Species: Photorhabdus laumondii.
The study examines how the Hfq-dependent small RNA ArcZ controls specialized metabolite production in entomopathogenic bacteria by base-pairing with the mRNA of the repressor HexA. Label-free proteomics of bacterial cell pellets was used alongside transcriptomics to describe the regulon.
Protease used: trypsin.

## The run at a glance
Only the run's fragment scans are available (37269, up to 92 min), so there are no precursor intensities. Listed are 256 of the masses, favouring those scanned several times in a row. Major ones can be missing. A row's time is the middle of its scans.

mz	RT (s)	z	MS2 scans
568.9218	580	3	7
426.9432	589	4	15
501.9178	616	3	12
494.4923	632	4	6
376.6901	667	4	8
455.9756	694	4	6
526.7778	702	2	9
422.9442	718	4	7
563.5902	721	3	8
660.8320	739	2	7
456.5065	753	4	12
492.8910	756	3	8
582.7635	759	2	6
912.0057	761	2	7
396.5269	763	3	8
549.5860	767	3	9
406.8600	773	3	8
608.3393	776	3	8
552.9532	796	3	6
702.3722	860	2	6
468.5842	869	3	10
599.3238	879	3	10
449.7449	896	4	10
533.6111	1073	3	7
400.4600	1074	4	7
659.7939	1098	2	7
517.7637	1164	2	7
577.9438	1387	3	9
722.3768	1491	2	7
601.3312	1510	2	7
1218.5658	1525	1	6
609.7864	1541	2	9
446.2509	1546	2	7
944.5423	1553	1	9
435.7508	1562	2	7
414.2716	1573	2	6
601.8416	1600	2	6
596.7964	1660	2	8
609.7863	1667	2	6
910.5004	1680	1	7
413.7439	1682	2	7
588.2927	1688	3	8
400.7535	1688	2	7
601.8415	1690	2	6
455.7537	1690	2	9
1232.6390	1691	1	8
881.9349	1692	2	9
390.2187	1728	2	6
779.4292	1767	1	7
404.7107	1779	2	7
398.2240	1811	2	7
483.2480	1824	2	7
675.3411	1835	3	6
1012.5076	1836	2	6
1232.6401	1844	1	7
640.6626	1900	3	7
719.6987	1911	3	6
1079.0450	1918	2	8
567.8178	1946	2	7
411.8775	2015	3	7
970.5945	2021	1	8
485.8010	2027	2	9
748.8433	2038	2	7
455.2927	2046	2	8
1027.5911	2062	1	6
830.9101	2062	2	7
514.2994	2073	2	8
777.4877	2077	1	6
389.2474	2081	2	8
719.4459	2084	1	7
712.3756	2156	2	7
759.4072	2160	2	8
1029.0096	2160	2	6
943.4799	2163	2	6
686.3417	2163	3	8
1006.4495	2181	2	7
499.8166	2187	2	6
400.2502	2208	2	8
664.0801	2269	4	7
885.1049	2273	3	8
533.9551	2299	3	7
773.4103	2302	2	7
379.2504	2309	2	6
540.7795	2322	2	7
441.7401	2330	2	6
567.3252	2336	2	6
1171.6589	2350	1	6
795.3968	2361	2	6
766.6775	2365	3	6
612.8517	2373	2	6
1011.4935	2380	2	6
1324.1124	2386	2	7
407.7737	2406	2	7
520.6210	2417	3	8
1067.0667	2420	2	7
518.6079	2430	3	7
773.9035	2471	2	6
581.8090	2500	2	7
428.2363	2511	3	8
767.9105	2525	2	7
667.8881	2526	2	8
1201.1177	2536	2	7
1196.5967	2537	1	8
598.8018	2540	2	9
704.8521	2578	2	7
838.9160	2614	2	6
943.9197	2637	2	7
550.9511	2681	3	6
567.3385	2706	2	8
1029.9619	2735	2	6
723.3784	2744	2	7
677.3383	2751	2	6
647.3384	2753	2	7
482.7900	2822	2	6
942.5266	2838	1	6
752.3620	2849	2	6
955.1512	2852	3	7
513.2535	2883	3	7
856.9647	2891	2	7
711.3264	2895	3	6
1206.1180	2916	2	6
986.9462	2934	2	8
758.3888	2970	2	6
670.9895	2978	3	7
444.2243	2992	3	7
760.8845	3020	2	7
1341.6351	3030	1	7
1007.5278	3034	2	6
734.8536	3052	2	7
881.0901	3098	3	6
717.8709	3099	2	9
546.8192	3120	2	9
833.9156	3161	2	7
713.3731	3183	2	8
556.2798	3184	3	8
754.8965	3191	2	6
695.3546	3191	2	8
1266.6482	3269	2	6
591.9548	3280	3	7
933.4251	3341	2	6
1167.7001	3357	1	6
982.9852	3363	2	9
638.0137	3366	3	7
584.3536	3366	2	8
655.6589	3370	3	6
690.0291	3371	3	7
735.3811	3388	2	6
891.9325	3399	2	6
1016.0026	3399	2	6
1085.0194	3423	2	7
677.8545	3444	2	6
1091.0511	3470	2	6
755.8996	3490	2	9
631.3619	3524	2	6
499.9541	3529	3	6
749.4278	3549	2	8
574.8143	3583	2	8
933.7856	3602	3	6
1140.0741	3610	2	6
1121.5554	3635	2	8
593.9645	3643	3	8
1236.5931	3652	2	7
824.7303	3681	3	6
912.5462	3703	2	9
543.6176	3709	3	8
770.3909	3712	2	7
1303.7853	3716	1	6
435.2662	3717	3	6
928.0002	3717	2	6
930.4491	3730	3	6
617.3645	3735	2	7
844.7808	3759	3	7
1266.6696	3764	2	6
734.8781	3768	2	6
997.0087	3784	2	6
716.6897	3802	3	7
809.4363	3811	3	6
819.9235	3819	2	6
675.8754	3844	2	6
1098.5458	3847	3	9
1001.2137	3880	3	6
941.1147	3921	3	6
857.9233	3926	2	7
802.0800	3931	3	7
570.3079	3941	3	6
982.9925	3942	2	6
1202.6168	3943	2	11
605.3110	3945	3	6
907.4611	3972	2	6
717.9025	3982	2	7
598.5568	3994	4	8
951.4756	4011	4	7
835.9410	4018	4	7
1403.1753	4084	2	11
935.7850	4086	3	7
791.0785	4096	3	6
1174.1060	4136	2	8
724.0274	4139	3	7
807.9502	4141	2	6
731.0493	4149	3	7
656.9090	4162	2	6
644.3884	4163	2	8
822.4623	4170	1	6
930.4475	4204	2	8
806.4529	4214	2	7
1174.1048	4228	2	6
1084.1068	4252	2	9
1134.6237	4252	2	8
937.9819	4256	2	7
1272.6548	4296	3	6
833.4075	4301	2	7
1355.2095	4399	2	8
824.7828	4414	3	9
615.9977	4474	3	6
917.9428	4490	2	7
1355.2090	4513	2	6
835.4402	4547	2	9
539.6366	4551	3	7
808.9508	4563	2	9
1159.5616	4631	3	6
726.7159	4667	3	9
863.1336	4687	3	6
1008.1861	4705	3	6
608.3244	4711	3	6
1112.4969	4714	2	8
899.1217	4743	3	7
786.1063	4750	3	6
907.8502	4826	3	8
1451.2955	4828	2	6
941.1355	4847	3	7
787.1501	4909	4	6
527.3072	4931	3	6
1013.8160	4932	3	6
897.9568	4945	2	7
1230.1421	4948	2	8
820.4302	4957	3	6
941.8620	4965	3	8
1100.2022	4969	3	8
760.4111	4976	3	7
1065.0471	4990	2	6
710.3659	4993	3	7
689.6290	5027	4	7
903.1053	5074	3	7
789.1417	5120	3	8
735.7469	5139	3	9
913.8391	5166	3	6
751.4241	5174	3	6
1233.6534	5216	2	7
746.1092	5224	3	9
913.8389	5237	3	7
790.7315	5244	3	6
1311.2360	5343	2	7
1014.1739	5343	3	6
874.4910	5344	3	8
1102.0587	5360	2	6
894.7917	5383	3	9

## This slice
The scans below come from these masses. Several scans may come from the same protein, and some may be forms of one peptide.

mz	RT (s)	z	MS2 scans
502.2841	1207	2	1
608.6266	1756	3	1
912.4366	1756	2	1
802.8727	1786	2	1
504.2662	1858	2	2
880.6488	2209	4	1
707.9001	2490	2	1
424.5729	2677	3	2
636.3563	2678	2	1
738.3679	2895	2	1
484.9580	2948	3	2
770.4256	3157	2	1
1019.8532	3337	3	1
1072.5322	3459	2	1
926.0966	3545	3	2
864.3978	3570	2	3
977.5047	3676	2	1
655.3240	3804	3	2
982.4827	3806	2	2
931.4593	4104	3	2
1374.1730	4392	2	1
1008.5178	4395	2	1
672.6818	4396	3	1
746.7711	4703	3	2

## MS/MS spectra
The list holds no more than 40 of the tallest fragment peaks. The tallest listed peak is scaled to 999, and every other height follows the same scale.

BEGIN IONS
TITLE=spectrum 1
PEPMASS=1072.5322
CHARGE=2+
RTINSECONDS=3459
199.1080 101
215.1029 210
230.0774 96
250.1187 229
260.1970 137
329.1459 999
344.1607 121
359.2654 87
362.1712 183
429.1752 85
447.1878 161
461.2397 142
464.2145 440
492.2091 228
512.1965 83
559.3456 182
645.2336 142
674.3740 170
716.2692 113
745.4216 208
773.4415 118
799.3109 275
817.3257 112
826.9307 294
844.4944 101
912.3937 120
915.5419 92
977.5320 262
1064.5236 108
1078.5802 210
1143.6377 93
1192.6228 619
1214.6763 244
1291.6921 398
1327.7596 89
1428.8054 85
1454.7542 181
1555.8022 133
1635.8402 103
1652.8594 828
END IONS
Best match: VDNYPTYVNTGFVDAEVLK, very strong
Interpreted peaks: 199.1080 (internal PT) | 215.1029 (b2) | 230.0774 (internal DN) | 260.1970 (y2) | 329.1459 (b3) | 344.1607 (internal YPT-H2O) | 359.2654 (y3) | 362.1712 (internal YPT) | 461.2397 (internal PTYV) | 464.2145 (a4) | 492.2091 (b4) | 559.3456 (y5) | 674.3740 (y6) | 773.4415 (y7) | 826.9307 (y15++) | 977.5320 (y9) | 1078.5802 (y10) | 1192.6228 (y11) | 1291.6921 (y12) | 1454.7542 (y13) | 1555.8022 (y14) | 1635.8402 (y15-NH3) | 1652.8594 (y15)

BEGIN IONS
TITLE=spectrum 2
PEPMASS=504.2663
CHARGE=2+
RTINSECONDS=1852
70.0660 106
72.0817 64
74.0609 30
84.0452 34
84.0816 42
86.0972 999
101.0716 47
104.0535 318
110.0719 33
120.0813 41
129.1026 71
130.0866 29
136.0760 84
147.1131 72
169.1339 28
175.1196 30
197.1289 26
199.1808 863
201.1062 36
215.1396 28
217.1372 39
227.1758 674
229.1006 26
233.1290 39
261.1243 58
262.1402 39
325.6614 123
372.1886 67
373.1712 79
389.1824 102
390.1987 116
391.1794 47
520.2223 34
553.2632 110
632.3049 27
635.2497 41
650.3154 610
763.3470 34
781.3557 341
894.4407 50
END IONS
Best match: LLMPYQDK, very strong
Interpreted peaks: 70.0660 (imm. P) | 84.0452 (imm. Q-NH3) | 84.0816 (imm. K-NH3) | 86.0972 (imm. L/I) | 101.0716 (imm. Q) | 104.0535 (imm. M) | 129.1026 (y1-H2O) | 130.0866 (y1-NH3) | 136.0760 (imm. Y) | 147.1131 (y1) | 199.1808 (a2) | 201.1062 (internal MP-CO) | 227.1758 (b2) | 229.1006 (internal MP) | 233.1290 (internal PY-CO) | 261.1243 (internal PY) | 262.1402 (y2) | 325.6614 (y5++) | 372.1886 (y3-H2O) | 373.1712 (y3-NH3) | 389.1824 (internal PYQ) | 390.1987 (y3) | 391.1794 (y6++) | 520.2223 (internal MPYQ) | 553.2632 (y4) | 632.3049 (y5-H2O) | 650.3154 (y5) | 763.3470 (y6-H2O) | 781.3557 (y6) | 894.4407 (y7)

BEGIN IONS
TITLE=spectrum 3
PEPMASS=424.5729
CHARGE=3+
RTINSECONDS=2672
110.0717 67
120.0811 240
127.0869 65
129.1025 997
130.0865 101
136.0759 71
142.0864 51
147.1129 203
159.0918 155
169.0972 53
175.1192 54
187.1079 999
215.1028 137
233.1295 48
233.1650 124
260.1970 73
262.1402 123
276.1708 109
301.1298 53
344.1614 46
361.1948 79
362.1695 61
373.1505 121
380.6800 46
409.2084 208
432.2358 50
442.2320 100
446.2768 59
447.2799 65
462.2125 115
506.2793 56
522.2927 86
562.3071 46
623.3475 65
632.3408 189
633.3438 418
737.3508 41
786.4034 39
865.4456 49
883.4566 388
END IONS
Best match: LFKPYTIFDK, very strong
Interpreted peaks: 120.0811 (imm. F) | 129.1025 (y1-H2O) | 130.0865 (y1-NH3) | 136.0759 (imm. Y) | 147.1129 (y1) | 233.1650 (a2) | 262.1402 (y2) | 344.1614 (internal PYT-H2O) | 362.1695 (internal PYT) | 409.2084 (y3) | 442.2320 (y7++) | 506.2793 (y8++) | 522.2927 (y4) | 632.3408 (b5-NH3) | 737.3508 (internal PYTIFD) | 786.4034 (y6) | 865.4456 (y7-H2O) | 883.4566 (y7)

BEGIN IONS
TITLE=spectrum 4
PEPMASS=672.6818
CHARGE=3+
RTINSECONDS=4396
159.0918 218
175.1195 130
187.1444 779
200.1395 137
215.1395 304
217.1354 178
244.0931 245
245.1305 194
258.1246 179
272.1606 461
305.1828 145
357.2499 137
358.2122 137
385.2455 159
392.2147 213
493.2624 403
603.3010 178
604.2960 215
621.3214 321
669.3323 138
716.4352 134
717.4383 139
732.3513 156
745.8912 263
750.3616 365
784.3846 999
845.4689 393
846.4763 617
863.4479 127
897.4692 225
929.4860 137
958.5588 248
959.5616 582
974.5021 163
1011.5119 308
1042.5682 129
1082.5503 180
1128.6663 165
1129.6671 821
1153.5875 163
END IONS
Best match: WATFPFLAANIYQTSTGK, very strong
Interpreted peaks: 159.0918 (imm. W) | 258.1246 (b2) | 305.1828 (y3) | 358.2122 (internal PFL) | 392.2147 (y4) | 493.2624 (y5) | 604.2960 (y6-NH3) | 621.3214 (y6) | 732.3513 (b6-H2O) | 750.3616 (b6) | 784.3846 (y7) | 863.4479 (b7) | 897.4692 (y8) | 1011.5119 (y9) | 1082.5503 (y10) | 1153.5875 (y11)
Likely co-fragmented peptide: AGDLAAMLTNLEPHDVLFIDEIHR (4+), giving 175.1195 (y1) | 244.0931 (b3) | 669.3323 (y5) | 929.4860 (y7) | 1042.5682 (y8)

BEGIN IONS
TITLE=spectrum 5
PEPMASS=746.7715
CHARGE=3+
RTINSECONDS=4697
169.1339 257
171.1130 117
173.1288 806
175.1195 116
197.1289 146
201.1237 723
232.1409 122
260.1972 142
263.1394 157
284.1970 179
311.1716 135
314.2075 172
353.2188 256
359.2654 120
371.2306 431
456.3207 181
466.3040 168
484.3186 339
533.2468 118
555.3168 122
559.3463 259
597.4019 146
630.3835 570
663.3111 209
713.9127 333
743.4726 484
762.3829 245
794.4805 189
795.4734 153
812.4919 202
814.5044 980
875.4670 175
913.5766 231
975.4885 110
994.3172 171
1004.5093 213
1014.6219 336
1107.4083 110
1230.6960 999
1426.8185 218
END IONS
Best match: unknown

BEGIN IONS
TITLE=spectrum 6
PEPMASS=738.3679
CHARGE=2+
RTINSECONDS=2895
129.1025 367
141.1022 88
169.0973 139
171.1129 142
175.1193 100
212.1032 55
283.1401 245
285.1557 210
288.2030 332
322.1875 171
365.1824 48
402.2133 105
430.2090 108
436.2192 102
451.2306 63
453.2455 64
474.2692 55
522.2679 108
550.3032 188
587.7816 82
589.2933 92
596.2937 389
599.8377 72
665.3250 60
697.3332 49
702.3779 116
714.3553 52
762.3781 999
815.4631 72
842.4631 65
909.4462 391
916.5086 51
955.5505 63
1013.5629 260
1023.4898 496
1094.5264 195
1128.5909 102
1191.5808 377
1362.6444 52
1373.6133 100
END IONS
Best match: IGNPANFPDVEFR, very strong
Interpreted peaks: 141.1022 (internal PA-CO) | 169.0973 (internal PA) | 171.1129 (b2) | 175.1193 (y1) | 212.1032 (internal NP) | 283.1401 (internal NPA) | 285.1557 (b3) | 322.1875 (y2) | 365.1824 (b4-NH3) | 430.2090 (internal PANF) | 436.2192 (b5-NH3) | 451.2306 (y3) | 453.2455 (b5) | 550.3032 (y4) | 587.7816 (y10-NH3++) | 596.2937 (y10++) | 665.3250 (y5) | 697.3332 (b7-NH3) | 714.3553 (b7) | 762.3781 (y6) | 909.4462 (y7) | 1023.4898 (y8) | 1094.5264 (y9) | 1191.5808 (y10) | 1362.6444 (y12)
Likely co-fragmented peptide: KLQITEEIKDPTLIDADLR (3+), giving 288.2030 (y2) | 474.2692 (y4) | 589.2933 (y5) | 702.3779 (y6) | 815.4631 (y7) | 842.4631 (b7) | 916.5086 (y8) | 955.5505 (b8) | 1013.5629 (y9) | 1128.5909 (y10)

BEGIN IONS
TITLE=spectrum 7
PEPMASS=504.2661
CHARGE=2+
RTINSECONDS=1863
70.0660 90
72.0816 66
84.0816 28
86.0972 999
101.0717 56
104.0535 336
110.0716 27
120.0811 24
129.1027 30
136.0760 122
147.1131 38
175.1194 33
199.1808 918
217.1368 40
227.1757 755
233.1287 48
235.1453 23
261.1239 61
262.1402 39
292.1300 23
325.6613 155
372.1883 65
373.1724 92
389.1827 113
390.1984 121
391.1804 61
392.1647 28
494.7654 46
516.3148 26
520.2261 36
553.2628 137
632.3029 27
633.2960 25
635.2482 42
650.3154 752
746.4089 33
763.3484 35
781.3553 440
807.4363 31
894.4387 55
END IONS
The same precursor as scan 2 and at about the same time. Shared peaks include that scan's y2, y3, y4, y5, y5++, y6, y6++ and y7.
Best match: LLMPYQDK, very strong
Interpreted peaks: 70.0660 (imm. P) | 84.0816 (imm. K-NH3) | 86.0972 (imm. L/I) | 101.0717 (imm. Q) | 104.0535 (imm. M) | 129.1027 (y1-H2O) | 136.0760 (imm. Y) | 147.1131 (y1) | 199.1808 (a2) | 227.1757 (b2) | 233.1287 (internal PY-CO) | 261.1239 (internal PY) | 262.1402 (y2) | 292.1300 (internal YQ) | 325.6613 (y5++) | 372.1883 (y3-H2O) | 373.1724 (y3-NH3) | 389.1827 (internal PYQ) | 390.1984 (y3) | 391.1804 (y6++) | 392.1647 (internal MPY) | 520.2261 (internal MPYQ) | 553.2628 (y4) | 632.3029 (y5-H2O) | 650.3154 (y5) | 763.3484 (y6-H2O) | 781.3553 (y6) | 894.4387 (y7)

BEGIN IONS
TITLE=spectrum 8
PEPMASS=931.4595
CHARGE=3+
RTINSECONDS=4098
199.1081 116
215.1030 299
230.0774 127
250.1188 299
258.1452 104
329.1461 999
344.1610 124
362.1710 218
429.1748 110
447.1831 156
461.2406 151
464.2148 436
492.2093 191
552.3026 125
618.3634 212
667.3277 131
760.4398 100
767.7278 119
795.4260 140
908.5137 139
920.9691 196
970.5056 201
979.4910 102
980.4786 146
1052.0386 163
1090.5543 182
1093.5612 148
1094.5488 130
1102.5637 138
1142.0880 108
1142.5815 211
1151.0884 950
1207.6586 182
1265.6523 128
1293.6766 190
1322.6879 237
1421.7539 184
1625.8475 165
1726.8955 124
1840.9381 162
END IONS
Compared with scan 1, the neutral mass is about 648.31 Da heavier. Shared peaks include that scan's b2, b3 and b4. Shifted by that mass: scan 1's y2 to 908.5137 (y7 here), y5 to 1207.6586 (y10 here), y6 to 1322.6879 (y11 here), y7 to 1421.7539 (y12 here), y9 to 1625.8475 (y14 here).
Best match: VDNYPTYVNTGFVDAEVLKDYIEK, very strong
Interpreted peaks: 199.1081 (internal PT) | 215.1030 (b2) | 230.0774 (internal DN) | 258.1452 (y2-H2O) | 329.1461 (b3) | 344.1610 (internal YPT-H2O) | 362.1710 (internal YPT) | 461.2406 (internal PTYV) | 464.2148 (a4) | 492.2093 (b4) | 552.3026 (y4) | 667.3277 (y5) | 795.4260 (y6) | 908.5137 (y7) | 920.9691 (y16++) | 970.5056 (y17++) | 1052.0386 (y18++) | 1093.5612 (y19-H2O++) | 1102.5637 (y19++) | 1142.0880 (y20-H2O++) | 1142.5815 (y20-NH3++) | 1151.0884 (y20++) | 1207.6586 (y10) | 1322.6879 (y11) | 1421.7539 (y12) | 1625.8475 (y14) | 1726.8955 (y15) | 1840.9381 (y16)

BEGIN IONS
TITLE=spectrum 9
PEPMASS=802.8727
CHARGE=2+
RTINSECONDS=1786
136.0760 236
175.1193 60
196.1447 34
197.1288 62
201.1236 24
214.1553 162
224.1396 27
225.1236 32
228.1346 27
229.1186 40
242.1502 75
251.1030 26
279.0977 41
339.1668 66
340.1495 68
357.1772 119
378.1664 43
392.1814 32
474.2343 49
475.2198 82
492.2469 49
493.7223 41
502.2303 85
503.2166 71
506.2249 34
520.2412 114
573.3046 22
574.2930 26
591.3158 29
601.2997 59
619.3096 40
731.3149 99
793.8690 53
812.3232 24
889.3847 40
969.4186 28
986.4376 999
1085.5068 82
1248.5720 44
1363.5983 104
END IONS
Best match: QIDYVPGTPC[+57.0215]SPDR, very strong
Interpreted peaks: 136.0760 (imm. Y) | 175.1193 (y1) | 197.1288 (internal VP) | 201.1236 (internal ID-CO) | 214.1553 (a2) | 224.1396 (b2-H2O) | 225.1236 (b2-NH3) | 229.1186 (internal ID) | 242.1502 (b2) | 251.1030 (internal DY-CO) | 279.0977 (internal DY) | 339.1668 (b3-H2O) | 340.1495 (b3-NH3) | 357.1772 (b3) | 378.1664 (internal DYV) | 392.1814 (internal IDY) | 474.2343 (y4) | 475.2198 (internal DYVP) | 492.2469 (a4) | 493.7223 (y9++) | 502.2303 (b4-H2O) | 503.2166 (b4-NH3) | 520.2412 (b4) | 591.3158 (a5) | 601.2997 (b5-H2O) | 619.3096 (b5) | 731.3149 (y6) | 793.8690 (parent-H2O++) | 889.3847 (y8) | 969.4186 (y9-NH3) | 986.4376 (y9) | 1085.5068 (y10) | 1248.5720 (y11) | 1363.5983 (y12)

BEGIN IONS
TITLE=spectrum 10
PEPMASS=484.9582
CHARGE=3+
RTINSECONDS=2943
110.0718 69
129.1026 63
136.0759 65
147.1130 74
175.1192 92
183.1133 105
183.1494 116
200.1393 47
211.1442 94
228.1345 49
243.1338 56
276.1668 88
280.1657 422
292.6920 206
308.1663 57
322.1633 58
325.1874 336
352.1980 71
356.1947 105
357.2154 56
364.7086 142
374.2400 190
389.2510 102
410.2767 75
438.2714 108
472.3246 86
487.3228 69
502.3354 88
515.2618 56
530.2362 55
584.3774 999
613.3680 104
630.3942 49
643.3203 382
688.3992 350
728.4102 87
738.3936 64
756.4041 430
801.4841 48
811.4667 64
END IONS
Best match: LTHYQLIPINLK, very strong
Interpreted peaks: 110.0718 (imm. H) | 129.1026 (y1-H2O) | 136.0759 (imm. Y) | 147.1130 (y1) | 183.1494 (internal IP-CO) | 200.1393 (internal IN-CO) | 211.1442 (internal IP) | 228.1345 (internal IN) | 292.6920 (y5++) | 322.1633 (b5++) | 325.1874 (internal PIN) | 352.1980 (b3) | 357.2154 (y3-NH3) | 374.2400 (y3) | 438.2714 (internal IPIN) | 487.3228 (y4) | 515.2618 (b4) | 530.2362 (internal THYQ) | 584.3774 (y5) | 643.3203 (b5) | 728.4102 (a6) | 738.3936 (b6-H2O) | 756.4041 (b6)

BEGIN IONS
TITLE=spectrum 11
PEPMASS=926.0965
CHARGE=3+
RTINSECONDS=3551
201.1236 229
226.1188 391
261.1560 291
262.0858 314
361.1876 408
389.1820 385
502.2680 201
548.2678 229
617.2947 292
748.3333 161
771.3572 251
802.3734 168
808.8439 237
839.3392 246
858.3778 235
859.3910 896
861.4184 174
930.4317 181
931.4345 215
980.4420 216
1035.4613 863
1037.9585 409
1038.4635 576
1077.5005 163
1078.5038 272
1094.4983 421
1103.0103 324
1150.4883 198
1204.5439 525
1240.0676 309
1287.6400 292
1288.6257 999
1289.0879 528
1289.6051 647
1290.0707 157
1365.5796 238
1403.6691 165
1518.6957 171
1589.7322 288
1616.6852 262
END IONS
Best match: SLPAGYLDMIVGGHSQDPVC[+57.0215]MSAENK, very strong
Interpreted peaks: 201.1236 (b2) | 226.1188 (internal PAG) | 261.1560 (y2) | 389.1820 (internal PAGY) | 502.2680 (internal PAGYL) | 548.2678 (y5) | 617.2947 (internal PAGYLD) | 808.8439 (y15++) | 839.3392 (y7) | 858.3778 (y16++) | 859.3910 (y24+++) | 930.4317 (b9-H2O) | 980.4420 (y18++) | 1035.4613 (y9) | 1037.9585 (y19++) | 1038.4635 (y19++ isotope) | 1094.4983 (y20++) | 1150.4883 (y10) | 1204.5439 (y22++) | 1240.0676 (y23++) | 1365.5796 (y12) | 1616.6852 (y15)

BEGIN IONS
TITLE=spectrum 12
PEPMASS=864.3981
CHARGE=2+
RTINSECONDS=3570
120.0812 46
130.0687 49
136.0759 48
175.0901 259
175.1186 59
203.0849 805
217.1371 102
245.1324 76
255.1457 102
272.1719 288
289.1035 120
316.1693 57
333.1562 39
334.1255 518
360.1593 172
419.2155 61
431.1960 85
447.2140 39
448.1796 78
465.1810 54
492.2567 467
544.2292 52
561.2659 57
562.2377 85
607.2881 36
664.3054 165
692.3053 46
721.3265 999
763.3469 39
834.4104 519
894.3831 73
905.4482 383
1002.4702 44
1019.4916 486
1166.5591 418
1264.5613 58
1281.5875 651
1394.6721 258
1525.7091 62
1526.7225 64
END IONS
Best match: MAMLDFNAIGGDGYPR, very strong
Interpreted peaks: 120.0812 (imm. F) | 136.0759 (imm. Y) | 175.0901 (a2) | 175.1186 (y1) | 203.0849 (b2) | 217.1371 (internal ML-CO) | 245.1324 (internal ML) | 255.1457 (y2-NH3) | 272.1719 (y2) | 316.1693 (internal AML) | 333.1562 (internal FNA) | 334.1255 (b3) | 360.1593 (internal MLD) | 419.2155 (a4) | 431.1960 (internal AMLD) | 447.2140 (b4) | 448.1796 (internal DFNA) | 492.2567 (y4) | 544.2292 (b5-H2O) | 562.2377 (b5) | 607.2881 (y5) | 664.3054 (y6) | 721.3265 (y7) | 834.4104 (y8) | 894.3831 (b8) | 905.4482 (y9) | 1002.4702 (y10-NH3) | 1019.4916 (y10) | 1166.5591 (y11) | 1264.5613 (y12-NH3) | 1281.5875 (y12) | 1394.6721 (y13) | 1525.7091 (y14) | 1526.7225 (y14 isotope)

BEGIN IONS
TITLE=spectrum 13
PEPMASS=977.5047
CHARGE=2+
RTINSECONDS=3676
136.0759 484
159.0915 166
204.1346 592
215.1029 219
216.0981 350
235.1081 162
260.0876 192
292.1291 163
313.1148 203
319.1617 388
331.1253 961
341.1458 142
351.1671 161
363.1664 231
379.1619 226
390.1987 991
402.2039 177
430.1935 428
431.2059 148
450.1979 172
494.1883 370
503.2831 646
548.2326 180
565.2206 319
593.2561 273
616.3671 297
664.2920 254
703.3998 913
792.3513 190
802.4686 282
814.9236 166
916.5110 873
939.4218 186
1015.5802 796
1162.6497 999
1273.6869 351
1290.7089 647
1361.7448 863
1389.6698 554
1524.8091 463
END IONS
Best match: VDSGAYAQFVNVSLIADGK, very strong
Interpreted peaks: 136.0759 (imm. Y) | 204.1346 (y2) | 215.1029 (b2) | 216.0981 (internal SGA) | 235.1081 (internal AY) | 260.0876 (internal DSG) | 292.1291 (internal GAY) | 319.1617 (y3) | 331.1253 (internal DSGA) | 341.1458 (b4-H2O) | 363.1664 (internal YAQ) | 379.1619 (internal SGAY) | 390.1987 (y4) | 402.2039 (a5) | 430.1935 (b5) | 503.2831 (y5) | 593.2561 (b6) | 616.3671 (y6) | 664.2920 (b7) | 703.3998 (y7) | 792.3513 (b8) | 802.4686 (y8) | 916.5110 (y9) | 939.4218 (b9) | 1015.5802 (y10) | 1162.6497 (y11) | 1273.6869 (y12-NH3) | 1290.7089 (y12) | 1361.7448 (y13) | 1524.8091 (y14)

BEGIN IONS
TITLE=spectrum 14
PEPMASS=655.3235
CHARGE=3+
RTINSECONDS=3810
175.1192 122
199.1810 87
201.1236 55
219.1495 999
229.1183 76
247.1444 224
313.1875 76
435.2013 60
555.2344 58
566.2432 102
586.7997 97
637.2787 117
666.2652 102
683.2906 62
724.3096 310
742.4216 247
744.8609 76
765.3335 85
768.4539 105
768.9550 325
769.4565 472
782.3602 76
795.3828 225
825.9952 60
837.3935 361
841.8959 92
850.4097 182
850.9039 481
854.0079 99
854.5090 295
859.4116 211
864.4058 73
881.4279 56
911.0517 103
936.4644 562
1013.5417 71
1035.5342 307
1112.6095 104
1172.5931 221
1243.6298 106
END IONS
Best match: FVQTNMAHVVLSAMMER, very strong
Interpreted peaks: 175.1192 (y1) | 201.1236 (internal LS) | 219.1495 (a2) | 247.1444 (b2) | 435.2013 (y3) | 566.2432 (y4) | 586.7997 (y10++) | 637.2787 (y5) | 724.3096 (y6) | 744.8609 (y13++) | 795.3828 (y14++) | 837.3935 (y7) | 850.4097 (y15-H2O++) | 850.9039 (y15-NH3++) | 859.4116 (y15++) | 936.4644 (y8) | 1035.5342 (y9) | 1172.5931 (y10) | 1243.6298 (y11)

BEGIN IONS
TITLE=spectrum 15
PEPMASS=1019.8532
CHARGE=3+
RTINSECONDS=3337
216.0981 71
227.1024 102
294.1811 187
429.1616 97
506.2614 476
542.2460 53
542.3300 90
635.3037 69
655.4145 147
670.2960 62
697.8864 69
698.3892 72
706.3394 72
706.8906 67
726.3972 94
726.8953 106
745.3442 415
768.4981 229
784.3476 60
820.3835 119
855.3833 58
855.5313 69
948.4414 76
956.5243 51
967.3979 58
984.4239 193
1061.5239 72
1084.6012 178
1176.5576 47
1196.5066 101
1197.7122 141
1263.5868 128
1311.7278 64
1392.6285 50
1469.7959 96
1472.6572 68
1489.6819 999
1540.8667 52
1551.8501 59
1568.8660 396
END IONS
Best match: KGGSVLLLSGGDINTGVPESDLQNAEPDFK, very strong
Interpreted peaks: 216.0981 (internal NT) | 227.1024 (internal PE) | 294.1811 (y2) | 429.1616 (internal PESD) | 506.2614 (y4) | 542.2460 (internal PESDL) | 542.3300 (b6) | 635.3037 (y5) | 655.4145 (b7) | 670.2960 (internal PESDLQ) | 697.8864 (b15-H2O++) | 698.3892 (b15-H2O++ isotope) | 706.3394 (y6) | 706.8906 (b15++) | 726.3972 (b16-H2O++) | 726.8953 (b16-NH3++) | 745.3442 (y13++) | 768.4981 (b8) | 820.3835 (y7) | 855.5313 (b9) | 948.4414 (y8) | 1061.5239 (y9) | 1084.6012 (b12) | 1176.5576 (y10) | 1263.5868 (y11) | 1311.7278 (b14) | 1392.6285 (y12) | 1469.7959 (b16) | 1472.6572 (y13-NH3) | 1489.6819 (y13) | 1540.8667 (a17) | 1551.8501 (b17-NH3) | 1568.8660 (b17)

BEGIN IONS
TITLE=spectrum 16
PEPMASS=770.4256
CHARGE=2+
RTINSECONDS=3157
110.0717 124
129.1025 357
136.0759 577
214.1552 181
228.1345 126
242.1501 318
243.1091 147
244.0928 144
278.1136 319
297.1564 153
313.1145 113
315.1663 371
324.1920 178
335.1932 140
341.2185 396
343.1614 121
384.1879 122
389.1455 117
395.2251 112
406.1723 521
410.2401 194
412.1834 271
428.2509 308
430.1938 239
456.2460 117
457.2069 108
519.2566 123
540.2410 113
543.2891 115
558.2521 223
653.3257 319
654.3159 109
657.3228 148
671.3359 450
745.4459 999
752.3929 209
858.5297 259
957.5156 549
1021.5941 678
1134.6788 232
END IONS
Best match: YNQIYIPLTVSTK, very strong
Interpreted peaks: 129.1025 (y1-H2O) | 136.0759 (imm. Y) | 278.1136 (b2) | 335.1932 (y3) | 389.1455 (b3-NH3) | 406.1723 (b3) | 519.2566 (b4) | 745.4459 (y7) | 858.5297 (y8) | 1021.5941 (y9) | 1134.6788 (y10)

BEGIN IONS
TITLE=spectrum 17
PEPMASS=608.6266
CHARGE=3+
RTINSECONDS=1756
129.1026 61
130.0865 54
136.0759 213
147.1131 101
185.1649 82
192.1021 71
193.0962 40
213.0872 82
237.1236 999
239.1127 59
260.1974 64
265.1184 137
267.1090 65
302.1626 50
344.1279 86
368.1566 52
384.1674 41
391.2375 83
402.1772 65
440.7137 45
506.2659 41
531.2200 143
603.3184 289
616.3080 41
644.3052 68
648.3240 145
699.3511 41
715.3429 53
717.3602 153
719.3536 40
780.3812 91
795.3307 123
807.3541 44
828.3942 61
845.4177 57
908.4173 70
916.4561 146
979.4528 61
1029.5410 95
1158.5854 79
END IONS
Best match: TYYTHEIAQNPDMLK, very strong
Interpreted peaks: 129.1026 (y1-H2O) | 130.0865 (y1-NH3) | 136.0759 (imm. Y) | 147.1131 (y1) | 213.0872 (internal PD) | 237.1236 (a2) | 239.1127 (internal TH) | 260.1974 (y2) | 265.1184 (b2) | 267.1090 (internal HE) | 302.1626 (y5++) | 344.1279 (internal PDM) | 368.1566 (internal THE) | 384.1674 (internal YTH-H2O) | 391.2375 (y3) | 402.1772 (internal YTH) | 506.2659 (y4) | 531.2200 (internal YTHE) | 603.3184 (y5) | 648.3240 (y11++) | 699.3511 (y6-H2O) | 717.3602 (y6) | 780.3812 (y13++) | 795.3307 (b6) | 828.3942 (y7-NH3) | 845.4177 (y7) | 908.4173 (b7) | 916.4561 (y8) | 979.4528 (b8) | 1029.5410 (y9) | 1158.5854 (y10)

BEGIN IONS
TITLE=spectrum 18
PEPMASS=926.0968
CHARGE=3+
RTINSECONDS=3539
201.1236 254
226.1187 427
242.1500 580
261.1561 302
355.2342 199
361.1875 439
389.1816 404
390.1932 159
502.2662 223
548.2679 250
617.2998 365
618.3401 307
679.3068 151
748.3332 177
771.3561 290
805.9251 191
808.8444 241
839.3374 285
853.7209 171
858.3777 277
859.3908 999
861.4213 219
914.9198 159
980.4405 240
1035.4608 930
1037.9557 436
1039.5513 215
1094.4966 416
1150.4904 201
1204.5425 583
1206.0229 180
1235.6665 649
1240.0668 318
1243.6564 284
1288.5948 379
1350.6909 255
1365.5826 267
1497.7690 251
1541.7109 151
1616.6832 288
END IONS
The same precursor as scan 11 and at about the same time. Shared peaks include scan 11's y15++, y16++, y18++, y19++, y20++, y22++, y23++ and y24+++.
Best match: SLPAGYLDMIVGGHSQDPVC[+57.0215]MSAENK, very strong
Interpreted peaks: 201.1236 (b2) | 226.1187 (internal PAG) | 261.1561 (y2) | 389.1816 (internal PAGY) | 502.2662 (internal PAGYL) | 548.2679 (y5) | 617.2998 (internal PAGYLD) | 679.3068 (y6) | 808.8444 (y15++) | 839.3374 (y7) | 858.3777 (y16++) | 859.3908 (y24+++) | 914.9198 (y17++) | 980.4405 (y18++) | 1035.4608 (y9) | 1037.9557 (y19++) | 1094.4966 (y20++) | 1150.4904 (y10) | 1204.5425 (y22++) | 1240.0668 (y23++) | 1288.5948 (y24++) | 1365.5826 (y12) | 1616.6832 (y15)

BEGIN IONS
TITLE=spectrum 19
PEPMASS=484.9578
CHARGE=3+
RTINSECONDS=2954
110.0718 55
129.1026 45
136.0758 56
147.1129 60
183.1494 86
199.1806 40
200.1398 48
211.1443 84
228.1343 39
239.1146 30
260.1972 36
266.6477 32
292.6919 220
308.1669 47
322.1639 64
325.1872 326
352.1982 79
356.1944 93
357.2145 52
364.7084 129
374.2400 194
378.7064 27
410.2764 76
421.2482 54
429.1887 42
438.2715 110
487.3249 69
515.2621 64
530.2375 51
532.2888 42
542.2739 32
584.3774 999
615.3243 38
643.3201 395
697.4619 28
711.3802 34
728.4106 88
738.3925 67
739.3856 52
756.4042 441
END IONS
Same precursor as scan 10 and at about the same time. Shared peaks include that scan's b5, b5++, b6, y1, y3, y4, y5 and y5++.
Best match: LTHYQLIPINLK, very strong
Interpreted peaks: 110.0718 (imm. H) | 129.1026 (y1-H2O) | 136.0758 (imm. Y) | 147.1129 (y1) | 183.1494 (internal IP-CO) | 200.1398 (internal IN-CO) | 211.1443 (internal IP) | 228.1343 (internal IN) | 239.1146 (internal TH) | 260.1972 (y2) | 292.6919 (y5++) | 322.1639 (b5++) | 325.1872 (internal PIN) | 352.1982 (b3) | 357.2145 (y3-NH3) | 374.2400 (y3) | 378.7064 (b6++) | 429.1887 (internal HYQ) | 438.2715 (internal IPIN) | 487.3249 (y4) | 515.2621 (b4) | 530.2375 (internal THYQ) | 542.2739 (internal HYQL) | 584.3774 (y5) | 615.3243 (a5) | 643.3201 (b5) | 697.4619 (y6) | 728.4106 (a6) | 738.3925 (b6-H2O) | 739.3856 (b6-H2O isotope) | 756.4042 (b6)

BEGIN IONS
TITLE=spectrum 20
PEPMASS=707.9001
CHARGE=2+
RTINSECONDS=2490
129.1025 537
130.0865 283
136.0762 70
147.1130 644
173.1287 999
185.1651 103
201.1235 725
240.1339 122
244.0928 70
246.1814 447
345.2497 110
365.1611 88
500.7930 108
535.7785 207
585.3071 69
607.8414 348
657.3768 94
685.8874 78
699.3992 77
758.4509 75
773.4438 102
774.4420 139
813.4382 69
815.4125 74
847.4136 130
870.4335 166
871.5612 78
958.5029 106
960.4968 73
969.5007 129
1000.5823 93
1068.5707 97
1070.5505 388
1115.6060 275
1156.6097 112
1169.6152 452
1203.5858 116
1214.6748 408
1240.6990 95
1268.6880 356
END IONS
Best match: TVVDEIRQEVVK, very strong
Interpreted peaks: 129.1025 (y1-H2O) | 130.0865 (y1-NH3) | 147.1130 (y1) | 173.1287 (a2) | 201.1235 (b2) | 246.1814 (y2) | 345.2497 (y3) | 500.7930 (y8++) | 535.7785 (b9++) | 585.3071 (b10++) | 607.8414 (y10++) | 657.3768 (y11++) | 758.4509 (y6) | 1000.5823 (y8) | 1070.5505 (b9) | 1115.6060 (y9) | 1169.6152 (b10) | 1214.6748 (y10) | 1240.6990 (a11) | 1268.6880 (b11)

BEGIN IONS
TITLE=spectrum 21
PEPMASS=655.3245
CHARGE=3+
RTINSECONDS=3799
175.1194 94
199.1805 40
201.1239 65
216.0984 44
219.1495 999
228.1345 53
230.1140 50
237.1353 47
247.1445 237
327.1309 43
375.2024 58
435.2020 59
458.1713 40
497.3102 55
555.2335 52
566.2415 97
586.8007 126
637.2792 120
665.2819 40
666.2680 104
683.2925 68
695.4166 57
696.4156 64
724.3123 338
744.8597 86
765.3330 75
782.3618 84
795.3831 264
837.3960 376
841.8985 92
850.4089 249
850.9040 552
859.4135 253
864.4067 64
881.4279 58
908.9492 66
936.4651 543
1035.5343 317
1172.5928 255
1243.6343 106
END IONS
The same precursor as scan 14 and at about the same time. Recurring here: that scan's y8, y9, y10, y10++, y11, y13++, y14++ and y15++.
Best match: FVQTNMAHVVLSAMMER, very strong
Interpreted peaks: 175.1194 (y1) | 201.1239 (internal LS) | 216.0984 (internal TN) | 219.1495 (a2) | 228.1345 (internal VQ) | 230.1140 (internal QT) | 237.1353 (internal HV) | 247.1445 (b2) | 375.2024 (b3) | 435.2020 (y3) | 566.2415 (y4) | 586.8007 (y10++) | 637.2792 (y5) | 724.3123 (y6) | 744.8597 (y13++) | 795.3831 (y14++) | 837.3960 (y7) | 850.4089 (y15-H2O++) | 850.9040 (y15-NH3++) | 859.4135 (y15++) | 908.9492 (y16++) | 936.4651 (y8) | 1035.5343 (y9) | 1172.5928 (y10) | 1243.6343 (y11)

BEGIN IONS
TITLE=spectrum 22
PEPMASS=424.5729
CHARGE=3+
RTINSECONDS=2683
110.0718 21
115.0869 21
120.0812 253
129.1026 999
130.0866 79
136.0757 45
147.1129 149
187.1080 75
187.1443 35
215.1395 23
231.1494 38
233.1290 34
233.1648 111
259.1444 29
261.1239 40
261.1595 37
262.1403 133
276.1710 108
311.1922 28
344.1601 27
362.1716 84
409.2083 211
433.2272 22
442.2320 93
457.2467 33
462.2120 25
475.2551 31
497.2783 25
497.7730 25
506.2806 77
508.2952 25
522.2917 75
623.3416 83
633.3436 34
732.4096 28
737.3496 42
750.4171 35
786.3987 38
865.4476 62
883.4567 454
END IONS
Same precursor as scan 3 and at about the same time. Recurring here: scan 3's y1, y2, y3, y4, y6, y7, y7++ and y8++.
Best match: LFKPYTIFDK, very strong
Interpreted peaks: 120.0812 (imm. F) | 129.1026 (y1-H2O) | 130.0866 (y1-NH3) | 136.0757 (imm. Y) | 147.1129 (y1) | 187.1443 (internal TI-CO) | 215.1395 (internal TI) | 233.1290 (internal PY-CO) | 233.1648 (a2) | 261.1239 (internal PY) | 261.1595 (b2) | 262.1403 (y2) | 276.1710 (internal FK) | 344.1601 (internal PYT-H2O) | 362.1716 (internal PYT) | 409.2083 (y3) | 433.2272 (y7-H2O++) | 442.2320 (y7++) | 475.2551 (internal PYTI) | 497.2783 (b8-NH3++) | 497.7730 (b8-NH3++ isotope) | 506.2806 (y8++) | 522.2917 (y4) | 623.3416 (y5) | 732.4096 (b6-H2O) | 737.3496 (internal PYTIFD) | 750.4171 (b6) | 786.3987 (y6) | 865.4476 (y7-H2O) | 883.4567 (y7)

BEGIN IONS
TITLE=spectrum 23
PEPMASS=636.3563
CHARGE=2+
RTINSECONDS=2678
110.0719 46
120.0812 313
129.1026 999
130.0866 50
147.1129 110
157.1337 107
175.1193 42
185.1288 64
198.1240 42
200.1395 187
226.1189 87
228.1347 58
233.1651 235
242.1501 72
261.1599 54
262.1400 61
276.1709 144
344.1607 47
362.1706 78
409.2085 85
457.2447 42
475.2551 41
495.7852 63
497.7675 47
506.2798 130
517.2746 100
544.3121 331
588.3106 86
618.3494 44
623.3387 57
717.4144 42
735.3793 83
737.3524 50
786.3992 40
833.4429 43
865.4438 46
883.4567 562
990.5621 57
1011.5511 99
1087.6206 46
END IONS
The same neutral mass as scan 3, at another charge and at about the same time. Recurring here: that scan's y1, y2, y3, y6, y7 and y8++.
Best match: LFKPYTIFDK, very strong
Interpreted peaks: 120.0812 (imm. F) | 129.1026 (y1-H2O) | 130.0866 (y1-NH3) | 147.1129 (y1) | 233.1651 (a2) | 261.1599 (b2) | 262.1400 (y2) | 344.1607 (internal PYT-H2O) | 362.1706 (internal PYT) | 409.2085 (y3) | 475.2551 (internal PYTI) | 497.7675 (y8-NH3++) | 506.2798 (y8++) | 623.3387 (y5) | 737.3524 (internal PYTIFD) | 786.3992 (y6) | 865.4438 (y7-H2O) | 883.4567 (y7) | 1011.5511 (y8)

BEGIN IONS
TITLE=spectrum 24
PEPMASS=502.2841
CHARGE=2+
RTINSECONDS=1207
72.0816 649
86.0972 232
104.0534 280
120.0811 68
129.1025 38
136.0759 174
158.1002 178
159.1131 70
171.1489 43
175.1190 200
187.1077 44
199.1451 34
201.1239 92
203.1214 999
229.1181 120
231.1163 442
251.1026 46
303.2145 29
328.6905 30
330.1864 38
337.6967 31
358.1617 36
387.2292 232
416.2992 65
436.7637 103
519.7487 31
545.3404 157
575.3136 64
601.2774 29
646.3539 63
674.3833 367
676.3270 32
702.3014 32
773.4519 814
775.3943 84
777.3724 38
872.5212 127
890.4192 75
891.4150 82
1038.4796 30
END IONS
Best match: MVVEELKR, very strong
Interpreted peaks: 72.0816 (imm. V) | 86.0972 (imm. L/I) | 104.0534 (imm. M) | 171.1489 (internal VV-CO) | 175.1190 (y1) | 199.1451 (internal VV) | 203.1214 (a2) | 231.1163 (b2) | 303.2145 (y2) | 328.6905 (y5-H2O++) | 330.1864 (b3) | 337.6967 (y5++) | 387.2292 (y6++) | 416.2992 (y3) | 436.7637 (y7++) | 545.3404 (y4) | 674.3833 (y5) | 773.4519 (y6) | 872.5212 (y7)
Likely co-fragmented peptide: LDEASELAR (2+), giving 229.1181 (b2) | 358.1617 (b3) | 575.3136 (y5) | 646.3539 (y6) | 775.3943 (y7) | 890.4192 (y8)

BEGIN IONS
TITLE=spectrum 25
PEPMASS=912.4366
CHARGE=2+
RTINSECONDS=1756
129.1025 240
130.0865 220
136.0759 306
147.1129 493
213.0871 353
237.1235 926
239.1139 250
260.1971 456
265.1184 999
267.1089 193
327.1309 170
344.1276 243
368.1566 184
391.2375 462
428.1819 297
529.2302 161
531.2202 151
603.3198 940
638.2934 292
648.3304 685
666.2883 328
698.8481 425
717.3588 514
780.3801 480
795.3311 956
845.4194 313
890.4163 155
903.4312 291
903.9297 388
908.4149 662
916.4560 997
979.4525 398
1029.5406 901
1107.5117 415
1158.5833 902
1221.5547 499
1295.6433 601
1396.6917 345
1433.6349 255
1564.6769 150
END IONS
The same neutral mass as scan 17, in a different charge state and at about the same time. Recurring here: that scan's y5, y6, y7, y8, y9, y10, y11++ and y13++.
Best match: TYYTHEIAQNPDMLK, very strong
Interpreted peaks: 129.1025 (y1-H2O) | 130.0865 (y1-NH3) | 136.0759 (imm. Y) | 147.1129 (y1) | 213.0871 (internal PD) | 237.1235 (a2) | 239.1139 (internal TH) | 260.1971 (y2) | 265.1184 (b2) | 267.1089 (internal HE) | 327.1309 (internal YY) | 344.1276 (internal PDM) | 368.1566 (internal THE) | 391.2375 (y3) | 428.1819 (b3) | 529.2302 (b4) | 531.2202 (internal YTHE) | 603.3198 (y5) | 638.2934 (a5) | 648.3304 (y11++) | 666.2883 (b5) | 698.8481 (y12++) | 717.3588 (y6) | 780.3801 (y13++) | 795.3311 (b6) | 845.4194 (y7) | 903.4312 (parent-H2O++) | 903.9297 (parent-NH3++) | 908.4149 (b7) | 916.4560 (y8) | 979.4525 (b8) | 1029.5406 (y9) | 1107.5117 (b9) | 1158.5833 (y10) | 1221.5547 (b10) | 1295.6433 (y11) | 1396.6917 (y12) | 1433.6349 (b12) | 1564.6769 (b13)

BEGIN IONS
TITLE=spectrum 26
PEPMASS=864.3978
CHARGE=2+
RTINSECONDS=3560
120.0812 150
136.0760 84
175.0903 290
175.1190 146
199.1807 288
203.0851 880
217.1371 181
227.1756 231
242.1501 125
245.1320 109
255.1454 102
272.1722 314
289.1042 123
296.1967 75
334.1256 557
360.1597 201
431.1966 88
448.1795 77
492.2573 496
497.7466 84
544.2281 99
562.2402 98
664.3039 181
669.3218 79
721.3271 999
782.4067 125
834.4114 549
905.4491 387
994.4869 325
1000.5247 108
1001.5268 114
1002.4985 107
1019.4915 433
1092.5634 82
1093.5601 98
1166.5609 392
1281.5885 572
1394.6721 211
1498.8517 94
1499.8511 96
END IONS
The same precursor as scan 12 and at about the same time. The peaks in common include that scan's y6, y7, y8, y9, y10, y11, y12 and y13.
Best match: MAMLDFNAIGGDGYPR, very strong
Interpreted peaks: 120.0812 (imm. F) | 136.0760 (imm. Y) | 175.0903 (a2) | 175.1190 (y1) | 203.0851 (b2) | 217.1371 (internal ML-CO) | 242.1501 (internal AIG) | 245.1320 (internal ML) | 255.1454 (y2-NH3) | 272.1722 (y2) | 334.1256 (b3) | 360.1597 (internal MLD) | 431.1966 (internal AMLD) | 448.1795 (internal DFNA) | 492.2573 (y4) | 544.2281 (b5-H2O) | 562.2402 (b5) | 664.3039 (y6) | 721.3271 (y7) | 834.4114 (y8) | 905.4491 (y9) | 1019.4915 (y10) | 1166.5609 (y11) | 1281.5885 (y12) | 1394.6721 (y13)

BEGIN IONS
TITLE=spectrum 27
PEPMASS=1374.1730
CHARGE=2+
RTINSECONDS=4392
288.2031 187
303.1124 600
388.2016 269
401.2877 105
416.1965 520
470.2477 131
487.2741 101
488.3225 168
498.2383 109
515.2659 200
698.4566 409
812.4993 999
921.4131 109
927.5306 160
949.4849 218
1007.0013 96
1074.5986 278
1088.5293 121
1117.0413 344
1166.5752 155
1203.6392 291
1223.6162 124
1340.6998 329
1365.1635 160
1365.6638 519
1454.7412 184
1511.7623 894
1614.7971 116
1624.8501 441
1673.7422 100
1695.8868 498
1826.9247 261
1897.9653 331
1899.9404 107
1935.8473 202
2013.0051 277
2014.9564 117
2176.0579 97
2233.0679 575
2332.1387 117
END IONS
Best match: GMNLVGYDAMALGNHEFDNPLSILR, very strong
Interpreted peaks: 288.2031 (y2) | 303.1124 (b3) | 388.2016 (a4) | 401.2877 (y3) | 416.1965 (b4) | 487.2741 (a5) | 488.3225 (y4) | 498.2383 (b5-NH3) | 515.2659 (b5) | 698.4566 (y6) | 812.4993 (y7) | 921.4131 (b9) | 927.5306 (y8) | 949.4849 (y17++) | 1007.0013 (y18++) | 1074.5986 (y9) | 1088.5293 (y19++) | 1117.0413 (y20++) | 1166.5752 (y21++) | 1203.6392 (y10) | 1340.6998 (y11) | 1365.1635 (parent-H2O++) | 1365.6638 (parent-NH3++) | 1454.7412 (y12) | 1511.7623 (y13) | 1624.8501 (y14) | 1673.7422 (b16) | 1695.8868 (y15) | 1826.9247 (y16) | 1897.9653 (y17) | 1935.8473 (b18) | 2013.0051 (y18) | 2176.0579 (y19) | 2233.0679 (y20) | 2332.1387 (y21)

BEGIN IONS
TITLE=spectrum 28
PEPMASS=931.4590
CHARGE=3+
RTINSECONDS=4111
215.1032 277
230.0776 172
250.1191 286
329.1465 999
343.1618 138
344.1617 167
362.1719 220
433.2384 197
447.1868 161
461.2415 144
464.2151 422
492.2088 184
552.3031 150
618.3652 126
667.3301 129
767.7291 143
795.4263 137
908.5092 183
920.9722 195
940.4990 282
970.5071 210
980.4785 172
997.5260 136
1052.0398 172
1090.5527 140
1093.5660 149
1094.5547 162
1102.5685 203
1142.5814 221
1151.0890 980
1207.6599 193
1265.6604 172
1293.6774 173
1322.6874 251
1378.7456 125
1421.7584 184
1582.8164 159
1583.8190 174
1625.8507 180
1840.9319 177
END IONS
The same precursor as scan 8 and at about the same time. Shared peaks include that scan's y12, y14, y16, y16++, y17++, y18++, y19++ and y20++.
Best match: VDNYPTYVNTGFVDAEVLKDYIEK, very strong
Interpreted peaks: 215.1032 (b2) | 230.0776 (internal DN) | 329.1465 (b3) | 344.1617 (internal YPT-H2O) | 362.1719 (internal YPT) | 461.2415 (internal PTYV) | 464.2151 (a4) | 492.2088 (b4) | 552.3031 (y4) | 667.3301 (y5) | 795.4263 (y6) | 908.5092 (y7) | 920.9722 (y16++) | 970.5071 (y17++) | 1052.0398 (y18++) | 1093.5660 (y19-H2O++) | 1102.5685 (y19++) | 1142.5814 (y20-NH3++) | 1151.0890 (y20++) | 1207.6599 (y10) | 1322.6874 (y11) | 1421.7584 (y12) | 1625.8507 (y14) | 1840.9319 (y16)

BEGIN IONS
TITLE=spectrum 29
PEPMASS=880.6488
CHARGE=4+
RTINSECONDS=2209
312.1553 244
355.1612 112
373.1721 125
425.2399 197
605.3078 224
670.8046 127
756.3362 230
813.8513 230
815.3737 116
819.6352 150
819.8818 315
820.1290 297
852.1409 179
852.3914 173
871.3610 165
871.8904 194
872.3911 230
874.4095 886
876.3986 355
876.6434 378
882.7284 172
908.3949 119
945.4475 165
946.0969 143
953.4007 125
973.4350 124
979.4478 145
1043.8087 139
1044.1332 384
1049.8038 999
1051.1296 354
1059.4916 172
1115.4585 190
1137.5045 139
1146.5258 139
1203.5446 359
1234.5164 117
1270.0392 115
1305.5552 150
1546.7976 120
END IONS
Best match: DEKPDVIIAATHMGHYDN[+0.9840]GNHGSNAPGDVEMAR, strong
Interpreted peaks: 312.1553 (internal PDV) | 355.1612 (b3-H2O) | 373.1721 (b3) | 425.2399 (internal PDVI) | 605.3078 (y5) | 670.8046 (y13++) | 756.3362 (y15++) | 813.8513 (y16++) | 819.6352 (y31++++) | 819.8818 (y31++++ isotope) | 820.1290 (y31++++ 2nd isotope) | 871.3610 (y17++) | 874.4095 (y8) | 876.3986 (parent-NH3++++) | 876.6434 (parent-NH3++++ isotope) | 882.7284 (b25+++) | 908.3949 (y26+++) | 945.4475 (y9) | 946.0969 (y27+++) | 1049.8038 (y30+++) | 1059.4916 (y10) | 1115.4585 (y21++) | 1146.5258 (y11) | 1203.5446 (y12) | 1234.5164 (y23++) | 1270.0392 (y24++) | 1305.5552 (y25++)

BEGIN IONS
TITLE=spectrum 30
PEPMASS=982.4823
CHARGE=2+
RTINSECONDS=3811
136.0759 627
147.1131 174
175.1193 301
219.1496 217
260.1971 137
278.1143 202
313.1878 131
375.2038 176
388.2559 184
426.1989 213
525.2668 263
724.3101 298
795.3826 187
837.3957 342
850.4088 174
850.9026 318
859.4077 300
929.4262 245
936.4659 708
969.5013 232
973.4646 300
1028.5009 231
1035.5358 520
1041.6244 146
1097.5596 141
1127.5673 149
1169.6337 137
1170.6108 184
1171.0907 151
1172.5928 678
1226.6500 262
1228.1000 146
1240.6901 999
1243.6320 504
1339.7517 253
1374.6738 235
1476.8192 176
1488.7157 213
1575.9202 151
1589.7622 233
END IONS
The same neutral mass as scan 14, at another charge and at about the same time. The peaks in common include scan 14's y6, y7, y8, y9, y10, y11, y14++ and y15++.
Best match: FVQTNMAHVVLSAMMER, very strong
Interpreted peaks: 175.1193 (y1) | 219.1496 (a2) | 375.2038 (b3) | 724.3101 (y6) | 795.3826 (y14++) | 837.3957 (y7) | 850.4088 (y15-H2O++) | 850.9026 (y15-NH3++) | 859.4077 (y15++) | 929.4262 (b8) | 936.4659 (y8) | 1028.5009 (b9) | 1035.5358 (y9) | 1127.5673 (b10) | 1172.5928 (y10) | 1243.6320 (y11) | 1374.6738 (y12) | 1488.7157 (y13) | 1589.7622 (y14)

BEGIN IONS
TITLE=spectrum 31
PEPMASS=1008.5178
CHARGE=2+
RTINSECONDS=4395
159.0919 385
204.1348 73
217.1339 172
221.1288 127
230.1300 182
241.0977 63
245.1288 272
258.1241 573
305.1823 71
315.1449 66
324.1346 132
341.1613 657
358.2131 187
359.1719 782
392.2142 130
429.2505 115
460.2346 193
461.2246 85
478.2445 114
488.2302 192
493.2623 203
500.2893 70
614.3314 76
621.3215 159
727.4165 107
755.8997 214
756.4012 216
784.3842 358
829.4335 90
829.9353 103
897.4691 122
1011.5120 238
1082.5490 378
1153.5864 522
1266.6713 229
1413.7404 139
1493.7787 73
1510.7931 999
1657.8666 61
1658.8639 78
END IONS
Same neutral mass as scan 4, in a different charge state and at about the same time. Recurring here: scan 4's y4, y5, y6, y7, y8, y9, y10 and y11.
Best match: WATFPFLAANIYQTSTGK, very strong
Interpreted peaks: 159.0919 (imm. W) | 204.1348 (y2) | 217.1339 (internal FP-CO) | 230.1300 (a2) | 245.1288 (internal FP) | 258.1241 (b2) | 305.1823 (y3) | 341.1613 (b3-H2O) | 358.2131 (internal PFL) | 359.1719 (b3) | 392.2142 (y4) | 429.2505 (internal PFLA) | 488.2302 (b4-H2O) | 493.2623 (y5) | 500.2893 (internal PFLAA) | 614.3314 (internal PFLAAN) | 621.3215 (y6) | 755.8997 (y14++) | 756.4012 (y14++ isotope) | 784.3842 (y7) | 829.4335 (y15++) | 829.9353 (y15++ isotope) | 897.4691 (y8) | 1011.5120 (y9) | 1082.5490 (y10) | 1153.5864 (y11) | 1266.6713 (y12) | 1413.7404 (y13) | 1493.7787 (y14-NH3) | 1510.7931 (y14) | 1657.8666 (y15) | 1658.8639 (y15 isotope)

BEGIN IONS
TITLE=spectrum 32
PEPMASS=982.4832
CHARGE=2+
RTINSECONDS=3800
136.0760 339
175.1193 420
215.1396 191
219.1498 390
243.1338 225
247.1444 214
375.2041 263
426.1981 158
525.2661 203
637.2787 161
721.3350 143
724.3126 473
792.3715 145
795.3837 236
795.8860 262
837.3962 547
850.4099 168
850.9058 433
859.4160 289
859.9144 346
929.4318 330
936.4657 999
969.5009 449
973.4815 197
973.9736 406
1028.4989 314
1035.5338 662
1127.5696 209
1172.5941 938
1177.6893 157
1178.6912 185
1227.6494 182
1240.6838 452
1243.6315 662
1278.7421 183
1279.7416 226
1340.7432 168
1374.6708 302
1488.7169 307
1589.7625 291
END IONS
The same neutral mass as scan 21, in a different charge state and at about the same time. Shared peaks include that scan's y6, y7, y8, y9, y10, y11, y14++ and y15++.
Best match: FVQTNMAHVVLSAMMER, very strong
Interpreted peaks: 175.1193 (y1) | 219.1498 (a2) | 247.1444 (b2) | 375.2041 (b3) | 637.2787 (y5) | 721.3350 (b6) | 724.3126 (y6) | 792.3715 (b7) | 795.3837 (y14++) | 795.8860 (y14++ isotope) | 837.3962 (y7) | 850.4099 (y15-H2O++) | 850.9058 (y15-NH3++) | 859.4160 (y15++) | 859.9144 (y15++ isotope) | 929.4318 (b8) | 936.4657 (y8) | 973.4815 (parent-H2O++) | 973.9736 (parent-NH3++) | 1028.4989 (b9) | 1035.5338 (y9) | 1127.5696 (b10) | 1172.5941 (y10) | 1243.6315 (y11) | 1374.6708 (y12) | 1488.7169 (y13) | 1589.7625 (y14)

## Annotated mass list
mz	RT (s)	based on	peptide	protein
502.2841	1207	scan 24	MVVEELKR	ushA
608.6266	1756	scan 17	TYYTHEIAQNPDMLK	ushA
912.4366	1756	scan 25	TYYTHEIAQNPDMLK	ushA
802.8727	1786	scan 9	QIDYVPGTPC[+57.0215]SPDR	ushA
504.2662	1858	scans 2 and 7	LLMPYQDK	ushA
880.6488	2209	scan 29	DEKPDVIIAATHMGHYDN[+0.9840]GNHGSNAPGDVEMAR	ushA
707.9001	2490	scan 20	TVVDEIRQEVVK	ushA
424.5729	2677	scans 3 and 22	LFKPYTIFDK	ushA
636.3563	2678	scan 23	LFKPYTIFDK	ushA
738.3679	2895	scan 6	IGNPANFPDVEFR	ushA
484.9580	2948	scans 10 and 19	LTHYQLIPINLK	ushA
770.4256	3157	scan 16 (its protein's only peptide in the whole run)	YNQIYIPLTVSTK	ureE (rests on one peptide)
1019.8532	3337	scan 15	KGGSVLLLSGGDINTGVPESDLQNAEPDFK	ushA
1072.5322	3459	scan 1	VDNYPTYVNTGFVDAEVLK	ushA
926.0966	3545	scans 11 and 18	SLPAGYLDMIVGGHSQDPVC[+57.0215]MSAENK	ushA
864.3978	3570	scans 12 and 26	MAMLDFNAIGGDGYPR	ushA
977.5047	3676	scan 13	VDSGAYAQFVNVSLIADGK	ushA
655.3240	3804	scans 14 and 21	FVQTNMAHVVLSAMMER	ushA
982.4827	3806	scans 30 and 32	FVQTNMAHVVLSAMMER	ushA
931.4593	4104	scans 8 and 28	VDNYPTYVNTGFVDAEVLKDYIEK	ushA
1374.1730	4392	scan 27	GMNLVGYDAMALGNHEFDNPLSILR	ushA
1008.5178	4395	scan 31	WATFPFLAANIYQTSTGK	ushA
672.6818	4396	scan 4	WATFPFLAANIYQTSTGK	ushA
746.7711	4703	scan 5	unlabelled	-

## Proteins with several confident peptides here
- Scans 1, 2, 3, 4, 6, 7, 8, 9, 10, 11, 12, 13, 14, 15, 17, 18, 19, 20, 21, 22, 23, 24, 25, 26, 27, 28, 29, 30, 31 and 32: 18 peptides of Bifunctional UDP-sugar hydrolase/5'-nucleotidase (ushA, A0A6L9JNR9). These scans cover residues 61-127, 132-149, 151-160, 178-190, 198-264, 268-281, 311-322, 335-357, 382-398, 457-475 and 495-534 of its 552 residues.